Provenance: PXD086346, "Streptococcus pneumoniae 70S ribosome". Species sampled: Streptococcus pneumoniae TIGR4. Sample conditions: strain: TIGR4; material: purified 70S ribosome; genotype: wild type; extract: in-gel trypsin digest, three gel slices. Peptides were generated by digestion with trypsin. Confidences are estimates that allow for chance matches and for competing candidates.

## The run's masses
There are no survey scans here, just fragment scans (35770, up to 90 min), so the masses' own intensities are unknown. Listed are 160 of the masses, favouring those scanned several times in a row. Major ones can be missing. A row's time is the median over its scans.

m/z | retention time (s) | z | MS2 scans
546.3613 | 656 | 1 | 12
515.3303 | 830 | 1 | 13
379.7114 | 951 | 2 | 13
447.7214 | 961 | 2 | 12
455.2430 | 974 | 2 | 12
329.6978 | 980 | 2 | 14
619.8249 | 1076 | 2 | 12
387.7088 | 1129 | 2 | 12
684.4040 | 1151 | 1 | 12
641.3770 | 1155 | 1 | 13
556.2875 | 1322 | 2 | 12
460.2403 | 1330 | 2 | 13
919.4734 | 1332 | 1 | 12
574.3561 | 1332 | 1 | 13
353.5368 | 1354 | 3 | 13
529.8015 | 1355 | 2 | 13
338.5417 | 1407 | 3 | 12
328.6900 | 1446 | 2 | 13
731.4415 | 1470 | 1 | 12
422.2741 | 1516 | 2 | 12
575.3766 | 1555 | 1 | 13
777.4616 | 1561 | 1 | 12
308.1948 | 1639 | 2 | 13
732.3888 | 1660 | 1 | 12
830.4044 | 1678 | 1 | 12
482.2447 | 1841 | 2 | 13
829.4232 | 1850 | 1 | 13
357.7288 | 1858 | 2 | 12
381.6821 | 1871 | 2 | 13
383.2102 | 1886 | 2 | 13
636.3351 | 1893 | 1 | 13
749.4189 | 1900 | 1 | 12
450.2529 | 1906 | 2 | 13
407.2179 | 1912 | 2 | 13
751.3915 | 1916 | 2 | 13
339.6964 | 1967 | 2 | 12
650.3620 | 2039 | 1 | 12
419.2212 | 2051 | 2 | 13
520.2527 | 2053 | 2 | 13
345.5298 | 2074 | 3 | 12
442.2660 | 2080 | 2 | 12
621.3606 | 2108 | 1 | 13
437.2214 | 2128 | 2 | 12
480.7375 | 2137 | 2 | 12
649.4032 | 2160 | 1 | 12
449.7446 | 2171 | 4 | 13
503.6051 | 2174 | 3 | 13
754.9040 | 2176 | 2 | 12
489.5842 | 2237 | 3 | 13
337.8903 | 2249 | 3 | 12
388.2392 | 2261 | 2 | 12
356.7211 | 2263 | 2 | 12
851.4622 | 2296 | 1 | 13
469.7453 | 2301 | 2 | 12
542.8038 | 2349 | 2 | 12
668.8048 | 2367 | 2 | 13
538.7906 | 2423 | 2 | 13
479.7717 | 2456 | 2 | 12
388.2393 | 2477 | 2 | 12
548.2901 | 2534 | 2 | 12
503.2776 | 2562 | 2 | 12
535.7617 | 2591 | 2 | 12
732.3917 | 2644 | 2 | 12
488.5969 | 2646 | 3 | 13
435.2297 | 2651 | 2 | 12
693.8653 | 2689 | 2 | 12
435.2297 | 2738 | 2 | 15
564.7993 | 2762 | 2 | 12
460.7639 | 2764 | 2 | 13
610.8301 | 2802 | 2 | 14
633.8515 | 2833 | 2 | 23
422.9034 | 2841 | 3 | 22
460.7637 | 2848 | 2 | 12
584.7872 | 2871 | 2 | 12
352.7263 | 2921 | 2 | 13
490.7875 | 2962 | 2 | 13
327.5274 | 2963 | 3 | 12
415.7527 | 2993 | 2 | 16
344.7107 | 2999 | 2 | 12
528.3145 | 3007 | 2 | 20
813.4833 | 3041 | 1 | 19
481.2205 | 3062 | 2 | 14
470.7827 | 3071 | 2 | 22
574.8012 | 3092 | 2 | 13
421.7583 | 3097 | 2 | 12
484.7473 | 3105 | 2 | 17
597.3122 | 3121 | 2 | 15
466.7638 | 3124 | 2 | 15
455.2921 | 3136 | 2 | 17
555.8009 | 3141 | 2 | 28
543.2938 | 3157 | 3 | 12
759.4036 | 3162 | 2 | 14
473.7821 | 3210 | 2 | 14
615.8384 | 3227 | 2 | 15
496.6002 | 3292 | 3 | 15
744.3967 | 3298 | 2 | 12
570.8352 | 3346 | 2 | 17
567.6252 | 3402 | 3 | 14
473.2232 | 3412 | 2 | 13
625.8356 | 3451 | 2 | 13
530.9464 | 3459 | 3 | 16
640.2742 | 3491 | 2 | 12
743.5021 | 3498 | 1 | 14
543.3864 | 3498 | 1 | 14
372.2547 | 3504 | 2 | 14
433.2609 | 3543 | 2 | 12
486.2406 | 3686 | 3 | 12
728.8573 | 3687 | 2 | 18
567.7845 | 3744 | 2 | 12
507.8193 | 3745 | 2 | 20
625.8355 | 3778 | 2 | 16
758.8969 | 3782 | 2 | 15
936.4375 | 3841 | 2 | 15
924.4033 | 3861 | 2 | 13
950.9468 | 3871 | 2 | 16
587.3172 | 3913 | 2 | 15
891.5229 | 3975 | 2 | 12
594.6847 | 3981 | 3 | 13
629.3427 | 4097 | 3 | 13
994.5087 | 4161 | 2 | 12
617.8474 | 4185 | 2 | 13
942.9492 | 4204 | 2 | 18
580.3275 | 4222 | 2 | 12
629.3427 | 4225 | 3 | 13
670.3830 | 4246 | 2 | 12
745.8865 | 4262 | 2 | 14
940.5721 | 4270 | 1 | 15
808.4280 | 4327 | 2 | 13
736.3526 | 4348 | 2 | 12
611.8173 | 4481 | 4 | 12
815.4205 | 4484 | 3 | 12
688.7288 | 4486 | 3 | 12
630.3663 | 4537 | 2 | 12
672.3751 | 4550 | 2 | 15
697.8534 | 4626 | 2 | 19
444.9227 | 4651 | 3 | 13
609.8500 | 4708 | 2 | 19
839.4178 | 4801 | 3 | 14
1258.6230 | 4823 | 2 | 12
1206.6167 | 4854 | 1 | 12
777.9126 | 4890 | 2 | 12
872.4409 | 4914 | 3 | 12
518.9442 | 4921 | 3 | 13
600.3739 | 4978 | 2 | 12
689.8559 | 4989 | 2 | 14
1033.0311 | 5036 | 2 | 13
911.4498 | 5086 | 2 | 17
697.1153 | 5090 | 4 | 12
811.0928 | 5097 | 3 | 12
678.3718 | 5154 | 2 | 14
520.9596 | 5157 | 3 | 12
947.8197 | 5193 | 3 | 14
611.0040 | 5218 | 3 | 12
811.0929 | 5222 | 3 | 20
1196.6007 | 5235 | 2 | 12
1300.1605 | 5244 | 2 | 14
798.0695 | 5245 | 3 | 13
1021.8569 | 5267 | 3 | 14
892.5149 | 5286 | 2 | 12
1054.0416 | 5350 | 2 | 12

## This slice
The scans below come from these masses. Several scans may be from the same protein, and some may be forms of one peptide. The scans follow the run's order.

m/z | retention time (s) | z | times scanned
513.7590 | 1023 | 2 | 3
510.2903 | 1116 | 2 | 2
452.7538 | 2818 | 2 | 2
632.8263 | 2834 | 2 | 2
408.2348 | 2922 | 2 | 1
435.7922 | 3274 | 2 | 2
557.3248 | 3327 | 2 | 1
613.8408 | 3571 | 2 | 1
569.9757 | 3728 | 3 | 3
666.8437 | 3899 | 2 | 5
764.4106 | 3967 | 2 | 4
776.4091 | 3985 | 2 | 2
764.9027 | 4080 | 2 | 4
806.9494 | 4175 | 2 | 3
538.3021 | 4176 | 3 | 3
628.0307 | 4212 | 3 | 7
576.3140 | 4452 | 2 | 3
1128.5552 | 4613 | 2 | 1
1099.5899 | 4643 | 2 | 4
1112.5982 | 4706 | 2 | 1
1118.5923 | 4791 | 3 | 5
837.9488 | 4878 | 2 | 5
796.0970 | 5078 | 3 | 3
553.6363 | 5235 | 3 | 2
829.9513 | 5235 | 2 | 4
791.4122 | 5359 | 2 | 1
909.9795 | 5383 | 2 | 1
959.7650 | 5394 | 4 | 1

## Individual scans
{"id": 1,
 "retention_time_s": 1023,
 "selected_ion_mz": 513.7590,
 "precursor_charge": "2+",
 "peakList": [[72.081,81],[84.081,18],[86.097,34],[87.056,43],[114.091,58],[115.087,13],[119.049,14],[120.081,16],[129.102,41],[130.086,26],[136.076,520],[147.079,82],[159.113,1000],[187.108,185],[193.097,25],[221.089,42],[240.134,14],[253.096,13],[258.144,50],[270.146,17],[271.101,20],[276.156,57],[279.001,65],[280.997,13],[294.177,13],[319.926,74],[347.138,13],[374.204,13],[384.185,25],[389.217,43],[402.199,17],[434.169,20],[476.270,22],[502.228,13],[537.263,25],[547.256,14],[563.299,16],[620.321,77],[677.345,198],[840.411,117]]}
Peptide matches:
  SVYGGSSIEK: 0.99
Protein: DEAD-box ATP-dependent RNA helicase CshA (cshA, P0A4D7)
Matched peaks: 72.081 imm V, 84.081 imm K-NH3, 86.097 imm L/I, 129.102 y1-H2O, 130.086 y1-NH3, 136.076 imm Y, 159.113 a2, 187.108 b2, 193.097 int YG-CO, 221.089 int YG, 258.144 y2-H2O, 276.156 y2, 476.270 y4, 563.299 y5, 620.321 y6, 677.345 y7, 840.411 y8

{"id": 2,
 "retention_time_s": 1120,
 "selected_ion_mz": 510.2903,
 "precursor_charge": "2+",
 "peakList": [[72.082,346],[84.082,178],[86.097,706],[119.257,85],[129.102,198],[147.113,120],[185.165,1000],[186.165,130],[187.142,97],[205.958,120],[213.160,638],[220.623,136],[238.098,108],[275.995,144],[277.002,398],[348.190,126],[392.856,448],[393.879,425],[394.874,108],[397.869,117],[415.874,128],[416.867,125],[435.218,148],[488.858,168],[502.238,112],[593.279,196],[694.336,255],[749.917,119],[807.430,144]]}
Peptide matches:
  VLLTGTSGSGK: 0.99
Protein: Drug efflux ABC transporter, ATP-binding/permease protein (SP_1342, A0A0H2UQF5)
Matched peaks: 72.082 imm V, 84.082 imm K-NH3, 86.097 imm L/I, 129.102 y1-H2O, 147.113 y1, 185.165 a2, 213.160 b2, 348.190 y4, 435.218 y5, 593.279 y7, 694.336 y8, 807.430 y9

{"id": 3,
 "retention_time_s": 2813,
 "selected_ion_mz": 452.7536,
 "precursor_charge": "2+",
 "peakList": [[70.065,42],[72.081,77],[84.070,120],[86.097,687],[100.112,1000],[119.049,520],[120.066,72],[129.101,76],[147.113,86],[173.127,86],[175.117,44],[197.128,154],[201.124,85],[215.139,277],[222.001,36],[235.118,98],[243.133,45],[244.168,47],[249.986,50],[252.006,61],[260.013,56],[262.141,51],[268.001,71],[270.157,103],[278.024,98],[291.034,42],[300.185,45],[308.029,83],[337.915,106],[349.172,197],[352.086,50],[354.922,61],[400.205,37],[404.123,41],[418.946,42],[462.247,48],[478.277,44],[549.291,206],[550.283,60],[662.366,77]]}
Peptide matches:
  EIISLSDK: 0.99
Protein: Drug efflux ABC transporter, ATP-binding/permease protein (SP_1342, A0A0H2UQF5)
Matched peaks: 86.097 imm L/I, 129.101 y1-H2O, 147.113 y1, 215.139 a2, 243.133 b2, 262.141 y2, 349.172 y3, 462.247 y4, 549.291 y5, 662.366 y6

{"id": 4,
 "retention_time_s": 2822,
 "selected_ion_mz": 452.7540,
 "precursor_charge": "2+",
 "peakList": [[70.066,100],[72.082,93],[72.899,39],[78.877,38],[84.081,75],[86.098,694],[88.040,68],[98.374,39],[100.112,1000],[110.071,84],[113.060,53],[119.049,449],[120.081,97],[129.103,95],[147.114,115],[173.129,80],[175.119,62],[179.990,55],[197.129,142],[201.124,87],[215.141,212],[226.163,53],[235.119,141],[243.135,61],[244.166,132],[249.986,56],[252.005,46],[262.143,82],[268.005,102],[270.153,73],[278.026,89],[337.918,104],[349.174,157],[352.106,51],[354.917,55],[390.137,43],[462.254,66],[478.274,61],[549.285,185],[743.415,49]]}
Same precursor as scan 3 and at about the same time. Recurring here: that scan's b2, y1, y2, y3, y4 and y5.
Peptide matches:
  EIISLSDK: 0.99
Protein: Drug efflux ABC transporter, ATP-binding/permease protein (SP_1342, A0A0H2UQF5)
Matched peaks: 84.081 imm K-NH3, 86.098 imm L/I, 88.040 imm D, 129.103 y1-H2O, 147.114 y1, 215.141 a2, 243.135 b2, 262.143 y2, 349.174 y3, 462.254 y4, 549.285 y5

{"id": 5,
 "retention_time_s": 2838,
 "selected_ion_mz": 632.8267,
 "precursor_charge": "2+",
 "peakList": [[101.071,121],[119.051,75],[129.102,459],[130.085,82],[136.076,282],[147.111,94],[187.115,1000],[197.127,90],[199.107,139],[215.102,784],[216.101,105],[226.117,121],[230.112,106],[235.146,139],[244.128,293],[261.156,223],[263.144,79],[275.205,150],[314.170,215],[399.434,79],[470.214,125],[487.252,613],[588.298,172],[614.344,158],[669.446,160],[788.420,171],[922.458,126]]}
Peptide matches:
  DVVYSITPENK: 0.99
Protein: Drug efflux ABC transporter, ATP-binding/permease protein (SP_1342, A0A0H2UQF5)
Matched peaks: 129.102 y1-H2O, 130.085 y1-NH3, 136.076 imm Y, 147.111 y1, 199.107 int TP, 215.102 b2, 244.128 y2-NH3, 261.156 y2, 314.170 b3, 487.252 y4, 588.298 y5, 788.420 y7

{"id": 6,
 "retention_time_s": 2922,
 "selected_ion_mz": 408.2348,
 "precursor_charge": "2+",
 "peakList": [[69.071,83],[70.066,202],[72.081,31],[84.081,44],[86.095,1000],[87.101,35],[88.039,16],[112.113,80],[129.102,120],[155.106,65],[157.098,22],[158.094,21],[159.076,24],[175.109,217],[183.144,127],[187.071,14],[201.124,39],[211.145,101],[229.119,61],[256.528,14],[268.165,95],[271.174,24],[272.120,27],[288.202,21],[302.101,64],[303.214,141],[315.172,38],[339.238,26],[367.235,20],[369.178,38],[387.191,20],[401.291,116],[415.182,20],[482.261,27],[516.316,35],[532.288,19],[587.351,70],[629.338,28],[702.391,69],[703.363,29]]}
Peptide matches: not identified

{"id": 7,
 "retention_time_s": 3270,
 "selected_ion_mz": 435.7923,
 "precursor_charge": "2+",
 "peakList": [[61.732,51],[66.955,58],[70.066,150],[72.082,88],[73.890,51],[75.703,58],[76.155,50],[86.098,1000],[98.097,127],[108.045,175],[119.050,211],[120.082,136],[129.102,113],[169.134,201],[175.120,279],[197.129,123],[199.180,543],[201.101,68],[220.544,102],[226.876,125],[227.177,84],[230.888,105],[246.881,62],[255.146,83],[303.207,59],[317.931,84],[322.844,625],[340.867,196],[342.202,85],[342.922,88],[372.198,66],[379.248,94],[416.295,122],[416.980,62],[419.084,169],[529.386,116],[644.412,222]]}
Peptide matches:
  LLDLIKR: 0.95
Protein: DEAD-box ATP-dependent RNA helicase CshA (cshA, P0A4D7)
Matched peaks: 86.098 imm L/I, 175.120 y1, 199.180 a2, 227.177 b2, 342.202 b3, 379.248 y6 2+, 416.295 y3, 529.386 y4, 644.412 y5

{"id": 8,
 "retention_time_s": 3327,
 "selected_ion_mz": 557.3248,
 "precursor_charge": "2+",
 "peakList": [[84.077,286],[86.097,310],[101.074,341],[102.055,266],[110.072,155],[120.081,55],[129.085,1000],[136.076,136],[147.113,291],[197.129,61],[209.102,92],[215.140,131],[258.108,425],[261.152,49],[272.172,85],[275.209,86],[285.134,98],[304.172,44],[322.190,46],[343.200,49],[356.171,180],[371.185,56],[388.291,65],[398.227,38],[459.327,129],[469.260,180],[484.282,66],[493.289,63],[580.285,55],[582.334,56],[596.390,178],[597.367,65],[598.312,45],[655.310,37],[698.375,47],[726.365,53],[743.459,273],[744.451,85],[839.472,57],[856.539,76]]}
Peptide matches: none found

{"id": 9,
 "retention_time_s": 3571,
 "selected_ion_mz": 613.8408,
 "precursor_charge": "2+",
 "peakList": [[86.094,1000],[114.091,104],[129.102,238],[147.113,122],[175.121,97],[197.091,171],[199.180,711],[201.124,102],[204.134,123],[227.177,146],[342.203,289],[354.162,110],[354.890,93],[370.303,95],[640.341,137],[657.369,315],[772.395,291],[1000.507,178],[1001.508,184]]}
Peptide matches:
  LIDIDQSPIGR: 0.99
Protein: UvrABC system protein A (uvrA, P63384)
Matched peaks: 175.121 y1, 199.180 a2, 227.177 b2, 342.203 b3, 640.341 y6-NH3, 657.369 y6, 772.395 y7, 1000.507 y9, 1001.508 y9 isotope

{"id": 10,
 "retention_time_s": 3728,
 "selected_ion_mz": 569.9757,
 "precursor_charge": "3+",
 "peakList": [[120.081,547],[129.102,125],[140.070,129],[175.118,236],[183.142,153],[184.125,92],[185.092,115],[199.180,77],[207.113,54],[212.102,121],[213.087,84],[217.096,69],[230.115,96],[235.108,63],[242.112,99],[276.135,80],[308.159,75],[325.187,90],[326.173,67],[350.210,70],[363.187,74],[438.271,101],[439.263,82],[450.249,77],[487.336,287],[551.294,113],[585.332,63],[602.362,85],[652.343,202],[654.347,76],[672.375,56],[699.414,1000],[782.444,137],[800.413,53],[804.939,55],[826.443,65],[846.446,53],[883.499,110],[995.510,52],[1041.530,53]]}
Peptide matches:
  QTLLFSATM[Oxidation]PDAIKR: 0.90
Protein: DEAD-box ATP-dependent RNA helicase CshA (cshA, P0A4D7)
Matched peaks: 120.081 imm F, 175.118 y1, 207.113 int FS-CO, 212.102 b2-H2O, 213.087 b2-NH3, 217.096 int FS-H2O, 230.115 b2, 235.108 int FS, 325.187 b3-H2O, 326.173 b3-NH3, 350.210 y6 2+, 438.271 b4-H2O, 439.263 b4-NH3, 487.336 y4, 585.332 b5-H2O, 602.362 y5, 672.375 b6-H2O, 699.414 y6, 846.446 y7, 883.499 y8-CH4SO

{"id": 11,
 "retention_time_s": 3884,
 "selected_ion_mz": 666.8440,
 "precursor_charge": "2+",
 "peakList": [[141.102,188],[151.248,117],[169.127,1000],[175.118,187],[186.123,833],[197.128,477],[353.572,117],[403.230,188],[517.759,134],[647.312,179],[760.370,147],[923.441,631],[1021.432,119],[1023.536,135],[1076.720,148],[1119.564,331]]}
Peptide matches:
  NVPVYLEDIDR: 0.99
Protein: Membrane protein (SP_1505, A0A0H2UQZ2)
Matched peaks: 175.118 y1, 186.123 a2, 197.128 int VP, 403.230 y3, 760.370 y6, 923.441 y7, 1119.564 y9

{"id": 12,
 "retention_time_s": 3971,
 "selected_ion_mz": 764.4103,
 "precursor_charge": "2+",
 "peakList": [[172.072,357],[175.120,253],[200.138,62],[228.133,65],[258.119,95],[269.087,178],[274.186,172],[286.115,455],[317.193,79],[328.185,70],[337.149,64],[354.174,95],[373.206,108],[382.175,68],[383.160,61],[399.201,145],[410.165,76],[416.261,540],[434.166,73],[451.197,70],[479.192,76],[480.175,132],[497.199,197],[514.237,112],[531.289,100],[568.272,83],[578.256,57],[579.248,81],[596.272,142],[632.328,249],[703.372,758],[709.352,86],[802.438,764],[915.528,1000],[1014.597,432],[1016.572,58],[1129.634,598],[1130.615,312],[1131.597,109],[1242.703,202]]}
Peptide matches:
  NGNLDVLVATDVAAR: 0.99
Protein: DEAD-box ATP-dependent RNA helicase CshA (cshA, P0A4D7)
Matched peaks: 172.072 b2, 175.120 y1, 200.138 int NL-CO, 228.133 int NL, 258.119 a3, 269.087 b3-NH3, 286.115 b3, 317.193 y3, 328.185 int LDV, 382.175 b4-NH3, 399.201 b4, 416.261 y4, 497.199 b5-NH3, 531.289 y5, 596.272 b6-NH3, 632.328 y6, 703.372 y7, 709.352 b7-NH3, 802.438 y8, 915.528 y9, 1014.597 y10, 1129.634 y11, 1242.703 y12

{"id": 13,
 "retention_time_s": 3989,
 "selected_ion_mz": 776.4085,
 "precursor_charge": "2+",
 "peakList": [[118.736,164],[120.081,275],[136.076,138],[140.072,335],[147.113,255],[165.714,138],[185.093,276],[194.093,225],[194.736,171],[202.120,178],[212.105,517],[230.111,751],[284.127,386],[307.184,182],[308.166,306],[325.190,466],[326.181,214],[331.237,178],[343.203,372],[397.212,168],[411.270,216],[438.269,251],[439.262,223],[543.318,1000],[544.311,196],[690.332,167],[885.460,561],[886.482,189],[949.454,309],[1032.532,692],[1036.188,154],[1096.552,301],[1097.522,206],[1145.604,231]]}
Compared with scan 10, the neutral mass is about 156.10 Da lighter. The peaks in common include that scan's b2. Moved by the same mass: scan 10's y4 to 331.237 (y3 here), y6 to 543.318 (y5 here).
Peptide matches:
  QTLLFSATM[Oxidation]PDAIK: 0.99
Protein: DEAD-box ATP-dependent RNA helicase CshA (cshA, P0A4D7)
Matched peaks: 120.081 imm F, 147.113 y1, 202.120 a2, 212.105 b2-H2O, 230.111 b2, 284.127 int PDA, 325.190 b3-H2O, 331.237 y3, 343.203 b3, 397.212 int PDAI, 438.269 b4-H2O, 439.262 b4-NH3, 543.318 y5, 949.454 y9, 1096.552 y10

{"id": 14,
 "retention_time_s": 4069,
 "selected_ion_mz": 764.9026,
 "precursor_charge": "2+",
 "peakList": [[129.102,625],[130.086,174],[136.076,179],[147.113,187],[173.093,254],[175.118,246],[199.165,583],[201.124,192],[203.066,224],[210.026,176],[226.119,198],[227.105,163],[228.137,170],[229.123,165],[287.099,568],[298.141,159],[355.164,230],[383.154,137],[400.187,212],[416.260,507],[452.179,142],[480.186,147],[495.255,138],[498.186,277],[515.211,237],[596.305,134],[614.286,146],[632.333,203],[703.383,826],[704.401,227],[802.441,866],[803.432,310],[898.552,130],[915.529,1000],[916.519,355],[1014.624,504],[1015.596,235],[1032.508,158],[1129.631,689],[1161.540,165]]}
Against scan 12, this peptide measures about 0.98 Da heavier. Recurring here: that scan's y1, y4, y6, y7, y8, y9 and y11. Moved by the same mass: scan 12's b3 to 287.099, b4 to 400.187.
Peptide matches:
  N[Deamidated]GNLDVLVATDVAAR: 0.80
  NGN[Deamidated]LDVLVATDVAAR: 0.20
Protein: DEAD-box ATP-dependent RNA helicase CshA (cshA, P0A4D7)
Matched peaks for the first candidate: 173.093 int AT, 175.118 y1, 228.137 int NL, 287.099 b3, 383.154 b4-NH3, 400.187 b4, 416.260 y4, 498.186 b5-NH3, 515.211 b5, 614.286 b6, 632.333 y6, 703.383 y7, 802.441 y8, 915.529 y9, 1129.631 y11

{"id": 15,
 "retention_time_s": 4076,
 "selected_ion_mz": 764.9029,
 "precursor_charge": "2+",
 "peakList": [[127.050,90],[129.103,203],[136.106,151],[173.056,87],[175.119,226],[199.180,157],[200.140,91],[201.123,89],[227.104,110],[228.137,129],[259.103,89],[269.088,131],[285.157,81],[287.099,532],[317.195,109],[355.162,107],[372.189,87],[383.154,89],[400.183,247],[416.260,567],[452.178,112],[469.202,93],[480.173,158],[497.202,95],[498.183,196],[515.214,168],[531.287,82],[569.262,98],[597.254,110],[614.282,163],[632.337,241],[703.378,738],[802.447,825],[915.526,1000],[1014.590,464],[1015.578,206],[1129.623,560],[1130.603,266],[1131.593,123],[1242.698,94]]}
Compared with scan 12, this peptide measures about 0.99 Da heavier. Recurring here: scan 12's y5, y6, y7, y8, y9, y10, y11 and y12. Shifted by that mass: that scan's b2 to 173.056, b3 to 287.099, b4 to 400.183.
Peptide matches:
  N[Deamidated]GNLDVLVATDVAAR: 0.90
Protein: DEAD-box ATP-dependent RNA helicase CshA (cshA, P0A4D7)
Matched peaks: 173.056 b2, 175.119 y1, 200.140 int NL-CO, 228.137 int NL, 259.103 a3, 269.088 b3-H2O, 285.157 int GNL, 287.099 b3, 317.195 y3, 372.189 a4, 383.154 b4-NH3, 400.183 b4, 416.260 y4, 497.202 b5-H2O, 498.183 b5-NH3, 515.214 b5, 531.287 y5, 597.254 b6-NH3, 614.282 b6, 632.337 y6, 703.378 y7, 802.447 y8, 915.526 y9, 1014.590 y10, 1129.623 y11, 1242.698 y12

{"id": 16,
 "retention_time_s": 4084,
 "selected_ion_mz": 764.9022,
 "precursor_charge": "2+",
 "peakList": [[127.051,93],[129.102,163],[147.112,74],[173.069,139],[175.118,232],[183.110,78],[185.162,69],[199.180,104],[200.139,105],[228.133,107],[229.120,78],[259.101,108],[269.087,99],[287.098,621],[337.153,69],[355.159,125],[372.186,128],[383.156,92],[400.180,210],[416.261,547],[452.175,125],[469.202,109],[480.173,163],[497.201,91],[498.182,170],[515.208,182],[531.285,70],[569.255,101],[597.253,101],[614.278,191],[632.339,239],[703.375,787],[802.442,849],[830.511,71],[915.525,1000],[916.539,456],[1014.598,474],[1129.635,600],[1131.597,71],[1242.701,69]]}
The same precursor as scan 15 and at about the same time. Shared peaks include scan 15's y4, y5, y6, y7, y8, y9, y10 and y12.
Peptide matches:
  N[Deamidated]GNLDVLVATDVAAR: 0.75
  NGN[Deamidated]LDVLVATDVAAR: 0.25
Protein: DEAD-box ATP-dependent RNA helicase CshA (cshA, P0A4D7)
Matched peaks for the first candidate: 175.118 y1, 200.139 int NL-CO, 228.133 int NL, 229.120 int LD, 259.101 a3, 269.087 b3-H2O, 287.098 b3, 372.186 a4, 383.156 b4-NH3, 400.180 b4, 416.261 y4, 497.201 b5-H2O, 498.182 b5-NH3, 515.208 b5, 531.285 y5, 597.253 b6-NH3, 614.278 b6, 632.339 y6, 703.375 y7, 802.442 y8, 915.525 y9, 1014.598 y10, 1242.701 y12

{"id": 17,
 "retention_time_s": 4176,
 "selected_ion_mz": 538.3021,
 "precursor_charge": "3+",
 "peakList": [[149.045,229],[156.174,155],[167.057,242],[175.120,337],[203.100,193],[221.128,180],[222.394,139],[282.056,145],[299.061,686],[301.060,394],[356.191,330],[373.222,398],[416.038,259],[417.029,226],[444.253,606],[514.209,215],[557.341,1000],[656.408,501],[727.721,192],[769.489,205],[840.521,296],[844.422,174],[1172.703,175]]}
Peptide matches:
  TEEATIQALVIAPTR: 0.99
Protein: DEAD-box ATP-dependent RNA helicase CshA (cshA, P0A4D7)
Matched peaks: 175.120 y1, 203.100 a2, 356.191 y3-NH3, 373.222 y3, 444.253 y4, 514.209 b5-H2O, 557.341 y5, 656.408 y6, 769.489 y7, 840.521 y8

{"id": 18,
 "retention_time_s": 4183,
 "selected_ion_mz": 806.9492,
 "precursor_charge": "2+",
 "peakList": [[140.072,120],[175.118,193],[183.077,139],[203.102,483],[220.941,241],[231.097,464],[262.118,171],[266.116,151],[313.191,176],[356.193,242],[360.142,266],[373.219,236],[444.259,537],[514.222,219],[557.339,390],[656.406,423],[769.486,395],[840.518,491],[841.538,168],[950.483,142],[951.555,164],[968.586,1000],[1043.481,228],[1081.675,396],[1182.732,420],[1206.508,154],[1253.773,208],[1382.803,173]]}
Same neutral mass as scan 17, at another charge and at about the same time. Shared peaks include that scan's y1, y3, y4, y5, y6, y7 and y8.
Peptide matches:
  TEEATIQALVIAPTR: 0.99
Protein: DEAD-box ATP-dependent RNA helicase CshA (cshA, P0A4D7)
Matched peaks: 175.118 y1, 203.102 a2, 231.097 b2, 356.193 y3-NH3, 360.142 b3, 373.219 y3, 444.259 y4, 514.222 b5-H2O, 557.339 y5, 656.406 y6, 769.486 y7, 840.518 y8, 951.555 y9-NH3, 968.586 y9, 1081.675 y10, 1182.732 y11, 1253.773 y12, 1382.803 y13

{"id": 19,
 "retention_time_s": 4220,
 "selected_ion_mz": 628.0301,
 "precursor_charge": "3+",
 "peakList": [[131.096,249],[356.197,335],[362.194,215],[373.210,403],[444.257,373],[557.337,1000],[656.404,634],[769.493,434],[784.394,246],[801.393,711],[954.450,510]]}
Against scan 17, this peptide measures about 269.18 Da heavier. Shared peaks include scan 17's y4, y5, y6 and y7.
Peptide matches:
  IRTEEATIQALVIAPTR: 0.90
Protein: DEAD-box ATP-dependent RNA helicase CshA (cshA, P0A4D7)
Matched peaks: 356.197 y3-NH3, 444.257 y4, 557.337 y5, 656.404 y6, 769.493 y7, 784.394 b7-NH3

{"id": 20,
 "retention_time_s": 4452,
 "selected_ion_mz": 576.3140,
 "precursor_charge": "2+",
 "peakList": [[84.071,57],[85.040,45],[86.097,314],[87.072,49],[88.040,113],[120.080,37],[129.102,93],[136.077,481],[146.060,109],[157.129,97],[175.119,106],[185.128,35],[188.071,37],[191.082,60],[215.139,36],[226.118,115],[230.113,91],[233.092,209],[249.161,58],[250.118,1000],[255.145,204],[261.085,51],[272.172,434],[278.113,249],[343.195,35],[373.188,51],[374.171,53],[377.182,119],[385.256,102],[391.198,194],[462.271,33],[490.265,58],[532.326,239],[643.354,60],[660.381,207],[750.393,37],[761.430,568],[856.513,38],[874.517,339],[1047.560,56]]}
Peptide matches:
  NYLTQFIPR: 0.99
Protein: Membrane protein (SP_1505, A0A0H2UQZ2)
Matched peaks: 86.097 imm L/I, 120.080 imm F, 136.077 imm Y, 175.119 y1, 215.139 int LT, 230.113 int TQ, 250.118 a2, 255.145 y2-NH3, 261.085 b2-NH3, 272.172 y2, 278.113 b2, 343.195 int LTQ, 373.188 b3-H2O, 374.171 b3-NH3, 377.182 int TQF, 385.256 y3, 391.198 b3, 490.265 int LTQF, 532.326 y4, 643.354 y5-NH3, 660.381 y5, 761.430 y6, 856.513 y7-H2O, 874.517 y7

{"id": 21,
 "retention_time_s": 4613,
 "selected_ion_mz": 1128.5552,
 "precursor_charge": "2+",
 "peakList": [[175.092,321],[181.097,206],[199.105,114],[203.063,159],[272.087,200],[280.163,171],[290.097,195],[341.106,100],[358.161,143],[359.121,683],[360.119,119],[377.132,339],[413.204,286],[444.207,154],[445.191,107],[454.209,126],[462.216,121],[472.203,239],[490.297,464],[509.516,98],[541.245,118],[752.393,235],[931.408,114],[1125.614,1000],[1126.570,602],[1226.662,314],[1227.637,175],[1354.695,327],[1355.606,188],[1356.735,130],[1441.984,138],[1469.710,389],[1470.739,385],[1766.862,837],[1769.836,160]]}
Peptide matches:
  SSDSIPTVDQTPYIFDTTIR: 0.90
Protein: Drug efflux ABC transporter, ATP-binding/permease protein (SP_1342, A0A0H2UQF5)
Matched peaks: 272.087 b3-H2O, 290.097 b3, 359.121 b4-H2O, 377.132 b4, 413.204 int DSIP, 444.207 int TVDQ, 472.203 b5-H2O, 490.297 y4, 752.393 y6, 1125.614 y9, 1226.662 y10, 1354.695 y11, 1469.710 y12, 1766.862 y15

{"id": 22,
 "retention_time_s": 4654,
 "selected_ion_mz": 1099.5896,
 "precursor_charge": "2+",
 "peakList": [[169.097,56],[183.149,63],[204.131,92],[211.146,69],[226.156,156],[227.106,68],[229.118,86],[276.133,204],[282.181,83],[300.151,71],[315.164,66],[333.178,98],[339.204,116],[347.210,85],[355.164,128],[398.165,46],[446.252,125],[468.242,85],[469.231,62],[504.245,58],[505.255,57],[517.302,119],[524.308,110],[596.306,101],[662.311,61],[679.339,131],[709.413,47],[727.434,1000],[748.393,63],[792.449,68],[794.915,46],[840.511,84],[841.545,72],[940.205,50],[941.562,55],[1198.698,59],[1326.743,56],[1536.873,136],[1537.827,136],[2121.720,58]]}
Peptide matches:
  AGFVEASPIQEQTIPLALEGK: 0.99
Protein: DEAD-box ATP-dependent RNA helicase CshA (cshA, P0A4D7)
Matched peaks: 204.131 y2, 229.118 int VE, 276.133 b3, 282.181 int PLA, 315.164 y3-H2O, 333.178 y3, 339.204 int PIQ, 446.252 y4, 468.242 int PIQE, 504.245 b5, 517.302 y5, 524.308 int PLALE, 596.306 int PIQEQ, 662.311 b7, 709.413 y7-H2O, 727.434 y7, 840.511 y8, 941.562 y9, 1326.743 y12, 1536.873 y14

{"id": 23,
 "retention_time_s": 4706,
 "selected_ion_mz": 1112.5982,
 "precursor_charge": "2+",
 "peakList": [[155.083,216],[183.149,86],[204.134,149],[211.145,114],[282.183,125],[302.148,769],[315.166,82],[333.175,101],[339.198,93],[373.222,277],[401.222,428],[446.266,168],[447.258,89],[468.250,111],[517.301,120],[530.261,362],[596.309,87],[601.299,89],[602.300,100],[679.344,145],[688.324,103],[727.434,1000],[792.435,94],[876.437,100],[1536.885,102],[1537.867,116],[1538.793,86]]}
Compared with scan 22, the neutral mass is about 26.02 Da heavier. Shared peaks include that scan's y2, y3, y5, y7 and y14. Moved by the same mass: that scan's b3 to 302.148, b5 to 530.261, b7 to 688.324.
Peptide matches:
  [Delta:H(2)C(2)]-AGFVEASPIQEQTIPLALEGK: 0.90
Protein: DEAD-box ATP-dependent RNA helicase CshA (cshA, P0A4D7)
Matched peaks: 155.083 b2, 183.149 int PI-CO, 204.134 y2, 211.145 int PI, 282.183 int PLA, 302.148 b3, 315.166 y3-H2O, 333.175 y3, 373.222 a4, 401.222 b4, 446.266 y4, 517.301 y5, 530.261 b5, 601.299 b6, 688.324 b7, 727.434 y7, 1536.885 y14

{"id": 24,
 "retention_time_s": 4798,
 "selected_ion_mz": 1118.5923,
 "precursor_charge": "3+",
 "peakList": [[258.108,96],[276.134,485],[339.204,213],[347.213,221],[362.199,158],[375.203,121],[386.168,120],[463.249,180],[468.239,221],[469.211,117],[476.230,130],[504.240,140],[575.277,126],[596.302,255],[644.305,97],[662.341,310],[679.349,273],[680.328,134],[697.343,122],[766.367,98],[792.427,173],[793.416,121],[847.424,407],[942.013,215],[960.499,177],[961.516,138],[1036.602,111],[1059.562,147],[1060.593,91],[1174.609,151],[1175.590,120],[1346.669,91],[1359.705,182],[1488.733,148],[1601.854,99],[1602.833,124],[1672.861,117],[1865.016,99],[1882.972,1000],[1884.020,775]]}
Against scan 22, the neutral mass is about 1155.59 Da heavier. The peaks in common include that scan's b3 and b5. Shifted by that mass: that scan's y2 to 1359.705 (y14 here), y4 to 1601.854 (y16 here), y5 to 1672.861 (y17 here).
Peptide matches:
  AGFVEASPIQEQTIPLALEGKDVIGQAQTGTGK: 0.90
Protein: DEAD-box ATP-dependent RNA helicase CshA (cshA, P0A4D7)
Matched peaks: 258.108 int QE, 276.134 b3, 362.199 y4, 375.203 b4, 463.249 y5, 468.239 int PIQE, 504.240 b5, 575.277 b6, 596.302 int PIQEQ, 644.305 b7-H2O, 662.341 y7, 697.343 int PIQEQT, 792.427 y16-H2O 2+, 847.424 y9, 942.013 y19 2+, 960.499 y10, 1059.562 y11, 1174.609 y12, 1359.705 y14, 1488.733 y15, 1601.854 y16, 1672.861 y17, 1865.016 y19-H2O, 1882.972 y19

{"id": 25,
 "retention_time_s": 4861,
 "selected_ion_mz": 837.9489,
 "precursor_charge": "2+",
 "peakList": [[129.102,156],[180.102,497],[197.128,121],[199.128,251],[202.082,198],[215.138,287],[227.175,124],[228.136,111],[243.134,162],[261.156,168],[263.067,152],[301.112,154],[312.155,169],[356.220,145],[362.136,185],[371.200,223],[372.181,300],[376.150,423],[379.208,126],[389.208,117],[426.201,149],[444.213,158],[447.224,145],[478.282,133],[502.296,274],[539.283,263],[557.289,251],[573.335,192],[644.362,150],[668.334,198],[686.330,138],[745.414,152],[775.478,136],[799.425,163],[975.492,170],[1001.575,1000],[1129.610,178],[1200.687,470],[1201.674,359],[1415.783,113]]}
Peptide matches:
  LM[Oxidation]DVAQPELAIVFGR: 0.90
Protein: DEAD-box ATP-dependent RNA helicase CshA (cshA, P0A4D7)
Matched peaks: 197.128 b2-CH4SO, 312.155 b3-CH4SO, 362.136 int M[Oxidation]DV, 376.150 b3, 379.208 y3, 478.282 y4, 775.478 y7, 1001.575 y9, 1200.687 y11

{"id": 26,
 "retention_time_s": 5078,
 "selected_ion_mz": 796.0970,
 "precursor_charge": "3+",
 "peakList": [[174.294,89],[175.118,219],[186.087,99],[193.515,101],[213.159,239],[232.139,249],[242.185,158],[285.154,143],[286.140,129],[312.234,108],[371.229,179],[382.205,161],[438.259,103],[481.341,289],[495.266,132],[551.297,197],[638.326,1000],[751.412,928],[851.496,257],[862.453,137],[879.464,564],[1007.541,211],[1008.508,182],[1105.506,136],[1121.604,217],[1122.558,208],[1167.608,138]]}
Peptide matches:
  LKEPVGQVLSDVNQQLSNYVR: 0.90
Protein: Membrane protein (SP_1505, A0A0H2UQZ2)
Matched peaks: 175.118 y1, 186.087 int GQ, 213.159 int VL, 242.185 b2, 285.154 int VGQ, 371.229 b3, 495.266 y8-H2O 2+, 551.297 y4, 638.326 y5, 751.412 y6, 851.496 b8, 862.453 y7-NH3, 879.464 y7, 1007.541 y8

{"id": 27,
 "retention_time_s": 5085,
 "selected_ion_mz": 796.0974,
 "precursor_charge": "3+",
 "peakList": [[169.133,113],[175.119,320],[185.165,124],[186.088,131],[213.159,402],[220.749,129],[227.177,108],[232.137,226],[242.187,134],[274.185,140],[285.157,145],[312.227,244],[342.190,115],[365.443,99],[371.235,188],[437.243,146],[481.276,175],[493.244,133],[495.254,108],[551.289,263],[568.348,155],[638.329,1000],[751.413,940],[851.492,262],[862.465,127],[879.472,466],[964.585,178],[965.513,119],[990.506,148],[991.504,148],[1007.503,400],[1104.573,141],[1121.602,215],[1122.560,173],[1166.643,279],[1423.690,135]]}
The same precursor as scan 26 and at about the same time. Shared peaks include scan 26's b2, b3, b8, y1, y4, y5, y6 and y7.
Peptide matches:
  LKEPVGQVLSDVNQQLSNYVR: 0.99
Protein: Membrane protein (SP_1505, A0A0H2UQZ2)
Matched peaks: 175.119 y1, 185.165 int VL-CO, 186.088 int GQ, 213.159 int VL, 242.187 b2, 274.185 y2, 285.157 int VGQ, 371.235 b3, 437.243 y3, 481.276 int PVGQV, 495.254 y8-H2O 2+, 551.289 y4, 638.329 y5, 751.413 y6, 851.492 b8, 879.472 y7, 964.585 b9, 990.506 y8-NH3, 991.504 y8-NH3 isotope, 1166.643 b11

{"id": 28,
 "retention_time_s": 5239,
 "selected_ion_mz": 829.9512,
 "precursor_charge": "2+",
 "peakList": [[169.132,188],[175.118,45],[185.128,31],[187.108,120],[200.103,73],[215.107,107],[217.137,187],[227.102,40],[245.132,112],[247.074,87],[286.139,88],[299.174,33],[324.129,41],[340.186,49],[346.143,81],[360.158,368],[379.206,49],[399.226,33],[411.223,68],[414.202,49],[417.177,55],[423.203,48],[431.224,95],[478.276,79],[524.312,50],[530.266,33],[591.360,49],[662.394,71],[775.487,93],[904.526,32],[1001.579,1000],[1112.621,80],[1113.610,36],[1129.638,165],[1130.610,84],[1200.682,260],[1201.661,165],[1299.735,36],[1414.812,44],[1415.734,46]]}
Compared with scan 25, the neutral mass is about 16.00 Da lighter. The peaks in common include scan 25's y3, y4, y7, y9 and y11. Shifted by that mass: scan 25's b3 to 360.158.
Peptide matches:
  LMDVAQPELAIVFGR: 0.99
Protein: DEAD-box ATP-dependent RNA helicase CshA (cshA, P0A4D7)
Matched peaks: 175.118 y1, 185.128 int LA, 200.103 int AQ, 217.137 a2, 227.102 int PE, 245.132 b2, 247.074 int MD, 286.139 int DVA, 299.174 int VAQ, 340.186 int PEL, 346.143 int MDV, 360.158 b3, 379.206 y3, 411.223 int PELA, 417.177 int MDVA, 478.276 y4, 530.266 b5, 591.360 y5, 662.394 y6, 775.487 y7, 904.526 y8, 1001.579 y9, 1112.621 y10-NH3, 1129.638 y10, 1200.682 y11, 1299.735 y12

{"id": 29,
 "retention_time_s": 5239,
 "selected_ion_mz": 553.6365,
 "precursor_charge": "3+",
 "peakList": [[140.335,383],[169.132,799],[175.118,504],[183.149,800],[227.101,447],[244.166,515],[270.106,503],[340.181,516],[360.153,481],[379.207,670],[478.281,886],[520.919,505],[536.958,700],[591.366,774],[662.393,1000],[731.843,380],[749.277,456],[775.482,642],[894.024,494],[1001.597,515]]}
The same neutral mass as scan 28, at another charge and at about the same time. Recurring here: that scan's b3, y1, y3, y4, y5, y6, y7 and y9.
Peptide matches:
  LMDVAQPELAIVFGR: 0.99
Protein: DEAD-box ATP-dependent RNA helicase CshA (cshA, P0A4D7)
Matched peaks: 175.118 y1, 227.101 int PE, 360.153 b3, 379.207 y3, 478.281 y4, 591.366 y5, 662.393 y6, 775.482 y7, 1001.597 y9

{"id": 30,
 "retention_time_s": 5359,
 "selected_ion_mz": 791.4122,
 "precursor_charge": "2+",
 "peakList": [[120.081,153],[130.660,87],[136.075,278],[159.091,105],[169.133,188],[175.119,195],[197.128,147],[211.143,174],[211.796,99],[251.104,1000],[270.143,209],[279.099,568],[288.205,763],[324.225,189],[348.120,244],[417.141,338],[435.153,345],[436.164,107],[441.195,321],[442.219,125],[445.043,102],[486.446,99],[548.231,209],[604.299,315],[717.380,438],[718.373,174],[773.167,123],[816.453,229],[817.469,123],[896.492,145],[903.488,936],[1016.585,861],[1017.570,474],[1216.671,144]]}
Peptide matches:
  DYSSIISVLSNDLR: 0.99
Protein: Drug efflux ABC transporter, ATP-binding/permease protein (SP_1342, A0A0H2UQF5)
Matched peaks: 136.075 imm Y, 175.119 y1, 251.104 a2, 279.099 b2, 288.205 y2, 348.120 b3-H2O, 435.153 b4-H2O, 548.231 b5-H2O, 604.299 y5, 717.380 y6, 816.453 y7, 903.488 y8, 1016.585 y9, 1216.671 y11

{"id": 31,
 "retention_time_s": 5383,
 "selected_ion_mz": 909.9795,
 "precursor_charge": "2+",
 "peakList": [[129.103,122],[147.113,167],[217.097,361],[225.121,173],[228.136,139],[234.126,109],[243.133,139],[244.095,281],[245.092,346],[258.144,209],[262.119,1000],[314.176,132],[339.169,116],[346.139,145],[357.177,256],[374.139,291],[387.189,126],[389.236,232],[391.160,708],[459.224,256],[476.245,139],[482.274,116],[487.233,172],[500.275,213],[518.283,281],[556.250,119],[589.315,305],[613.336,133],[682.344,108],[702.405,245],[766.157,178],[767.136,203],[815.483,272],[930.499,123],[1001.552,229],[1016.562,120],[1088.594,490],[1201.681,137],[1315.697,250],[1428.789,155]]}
Peptide matches:
  FNELNLSADLLAEIEK: 0.99
Protein: DEAD-box ATP-dependent RNA helicase CshA (cshA, P0A4D7)
Matched peaks: 129.103 y1-H2O, 147.113 y1, 225.121 int EL-H2O, 234.126 a2, 243.133 int EL, 245.092 b2-NH3, 258.144 y2-H2O, 262.119 b2, 357.177 int NEL, 374.139 b3-NH3, 387.189 int LSAD, 389.236 y3, 391.160 b3, 500.275 y4-H2O, 518.283 y4, 589.315 y5, 702.405 y6, 815.483 y7, 930.499 y8, 1001.552 y9, 1088.594 y10, 1201.681 y11, 1315.697 y12, 1428.789 y13

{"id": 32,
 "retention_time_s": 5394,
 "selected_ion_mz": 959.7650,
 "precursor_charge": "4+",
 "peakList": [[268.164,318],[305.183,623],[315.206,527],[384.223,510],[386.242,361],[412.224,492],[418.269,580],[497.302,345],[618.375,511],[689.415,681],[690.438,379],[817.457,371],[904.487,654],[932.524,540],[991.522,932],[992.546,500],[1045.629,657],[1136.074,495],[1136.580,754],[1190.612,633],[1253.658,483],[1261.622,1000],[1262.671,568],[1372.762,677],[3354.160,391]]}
Peptide matches:
  IVNGLVAQHLPDDFRPQLEQVLTNFSSQATVLASK: 0.60
  anything else: 0.40
Protein: Membrane protein (SP_1505, A0A0H2UQZ2), if the peptide is right
Matched peaks: 305.183 y3, 384.223 b4, 418.269 y4, 497.302 b5, 618.375 y6, 689.415 y7, 817.457 y8, 904.487 y9, 932.524 b9, 991.522 y10, 1045.629 b10, 1136.074 b20 2+, 1136.580 b20 2+ isotope

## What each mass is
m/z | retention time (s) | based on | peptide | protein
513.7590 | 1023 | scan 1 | SVYGGSSIEK | cshA
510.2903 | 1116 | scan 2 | VLLTGTSGSGK | Drug efflux ABC transporter, ATP-binding/permease protein (A0A0H2UQF5)
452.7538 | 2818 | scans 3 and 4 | EIISLSDK | Drug efflux ABC transporter, ATP-binding/permease protein (A0A0H2UQF5)
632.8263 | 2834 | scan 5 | DVVYSITPENK | Drug efflux ABC transporter, ATP-binding/permease protein (A0A0H2UQF5)
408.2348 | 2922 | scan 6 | unlabelled | -
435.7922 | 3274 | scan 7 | LLDLIKR | cshA
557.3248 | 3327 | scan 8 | unlabelled | -
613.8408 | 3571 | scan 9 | LIDIDQSPIGR | uvrA
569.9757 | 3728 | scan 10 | QTLLFSATM[Oxidation]PDAIKR | cshA
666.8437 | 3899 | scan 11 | NVPVYLEDIDR | Membrane protein (A0A0H2UQZ2)
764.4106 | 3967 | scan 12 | NGNLDVLVATDVAAR | cshA
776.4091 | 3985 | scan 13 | QTLLFSATM[Oxidation]PDAIK | cshA
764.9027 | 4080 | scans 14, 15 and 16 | N[Deamidated]GNLDVLVATDVAAR | cshA
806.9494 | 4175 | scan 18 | TEEATIQALVIAPTR | cshA
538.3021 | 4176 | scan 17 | TEEATIQALVIAPTR | cshA
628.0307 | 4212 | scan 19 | IRTEEATIQALVIAPTR | cshA
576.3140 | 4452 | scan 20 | NYLTQFIPR | Membrane protein (A0A0H2UQZ2)
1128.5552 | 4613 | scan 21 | SSDSIPTVDQTPYIFDTTIR | Drug efflux ABC transporter, ATP-binding/permease protein (A0A0H2UQF5)
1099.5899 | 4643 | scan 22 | AGFVEASPIQEQTIPLALEGK | cshA
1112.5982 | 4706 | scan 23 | [Delta:H(2)C(2)]-AGFVEASPIQEQTIPLALEGK | cshA
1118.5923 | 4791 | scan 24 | AGFVEASPIQEQTIPLALEGKDVIGQAQTGTGK | cshA
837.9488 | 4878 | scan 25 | LM[Oxidation]DVAQPELAIVFGR | cshA
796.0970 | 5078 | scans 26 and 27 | LKEPVGQVLSDVNQQLSNYVR | Membrane protein (A0A0H2UQZ2)
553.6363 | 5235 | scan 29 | LMDVAQPELAIVFGR | cshA
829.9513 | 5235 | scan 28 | LMDVAQPELAIVFGR | cshA
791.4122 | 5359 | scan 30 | DYSSIISVLSNDLR | Drug efflux ABC transporter, ATP-binding/permease protein (A0A0H2UQF5)
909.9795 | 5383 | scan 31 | FNELNLSADLLAEIEK | cshA
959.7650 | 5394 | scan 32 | IVNGLVAQHLPDDFRPQLEQVLTNFSSQATVLASK (uncertain) | Membrane protein (A0A0H2UQZ2), if the peptide is right

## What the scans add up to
- Scans 1, 7, 10, 12, 13, 14, 15, 16, 17, 18, 19, 22, 23, 24, 25, 28, 29 and 31: 11 peptides of DEAD-box ATP-dependent RNA helicase CshA (cshA, P0A4D7). These scans cover residues 3-51, 63-79, 102-111, 130-136, 176-190, 233-247 and 287-301 of its 524 residues.
- Scans 2, 3, 4, 5, 21 and 30: 5 peptides of Drug efflux ABC transporter, ATP-binding/permease protein (SP_1342, A0A0H2UQF5). These scans cover residues 101-114, 206-213, 332-342, 355-365 and 392-411 of its 535 residues.
- Scans 11, 20, 26 and 27: 3 peptides of Membrane protein (SP_1505, A0A0H2UQZ2). These scans cover residues 120-130, 207-215 and 217-237 of its 388 residues. Scan 32 may belong here too.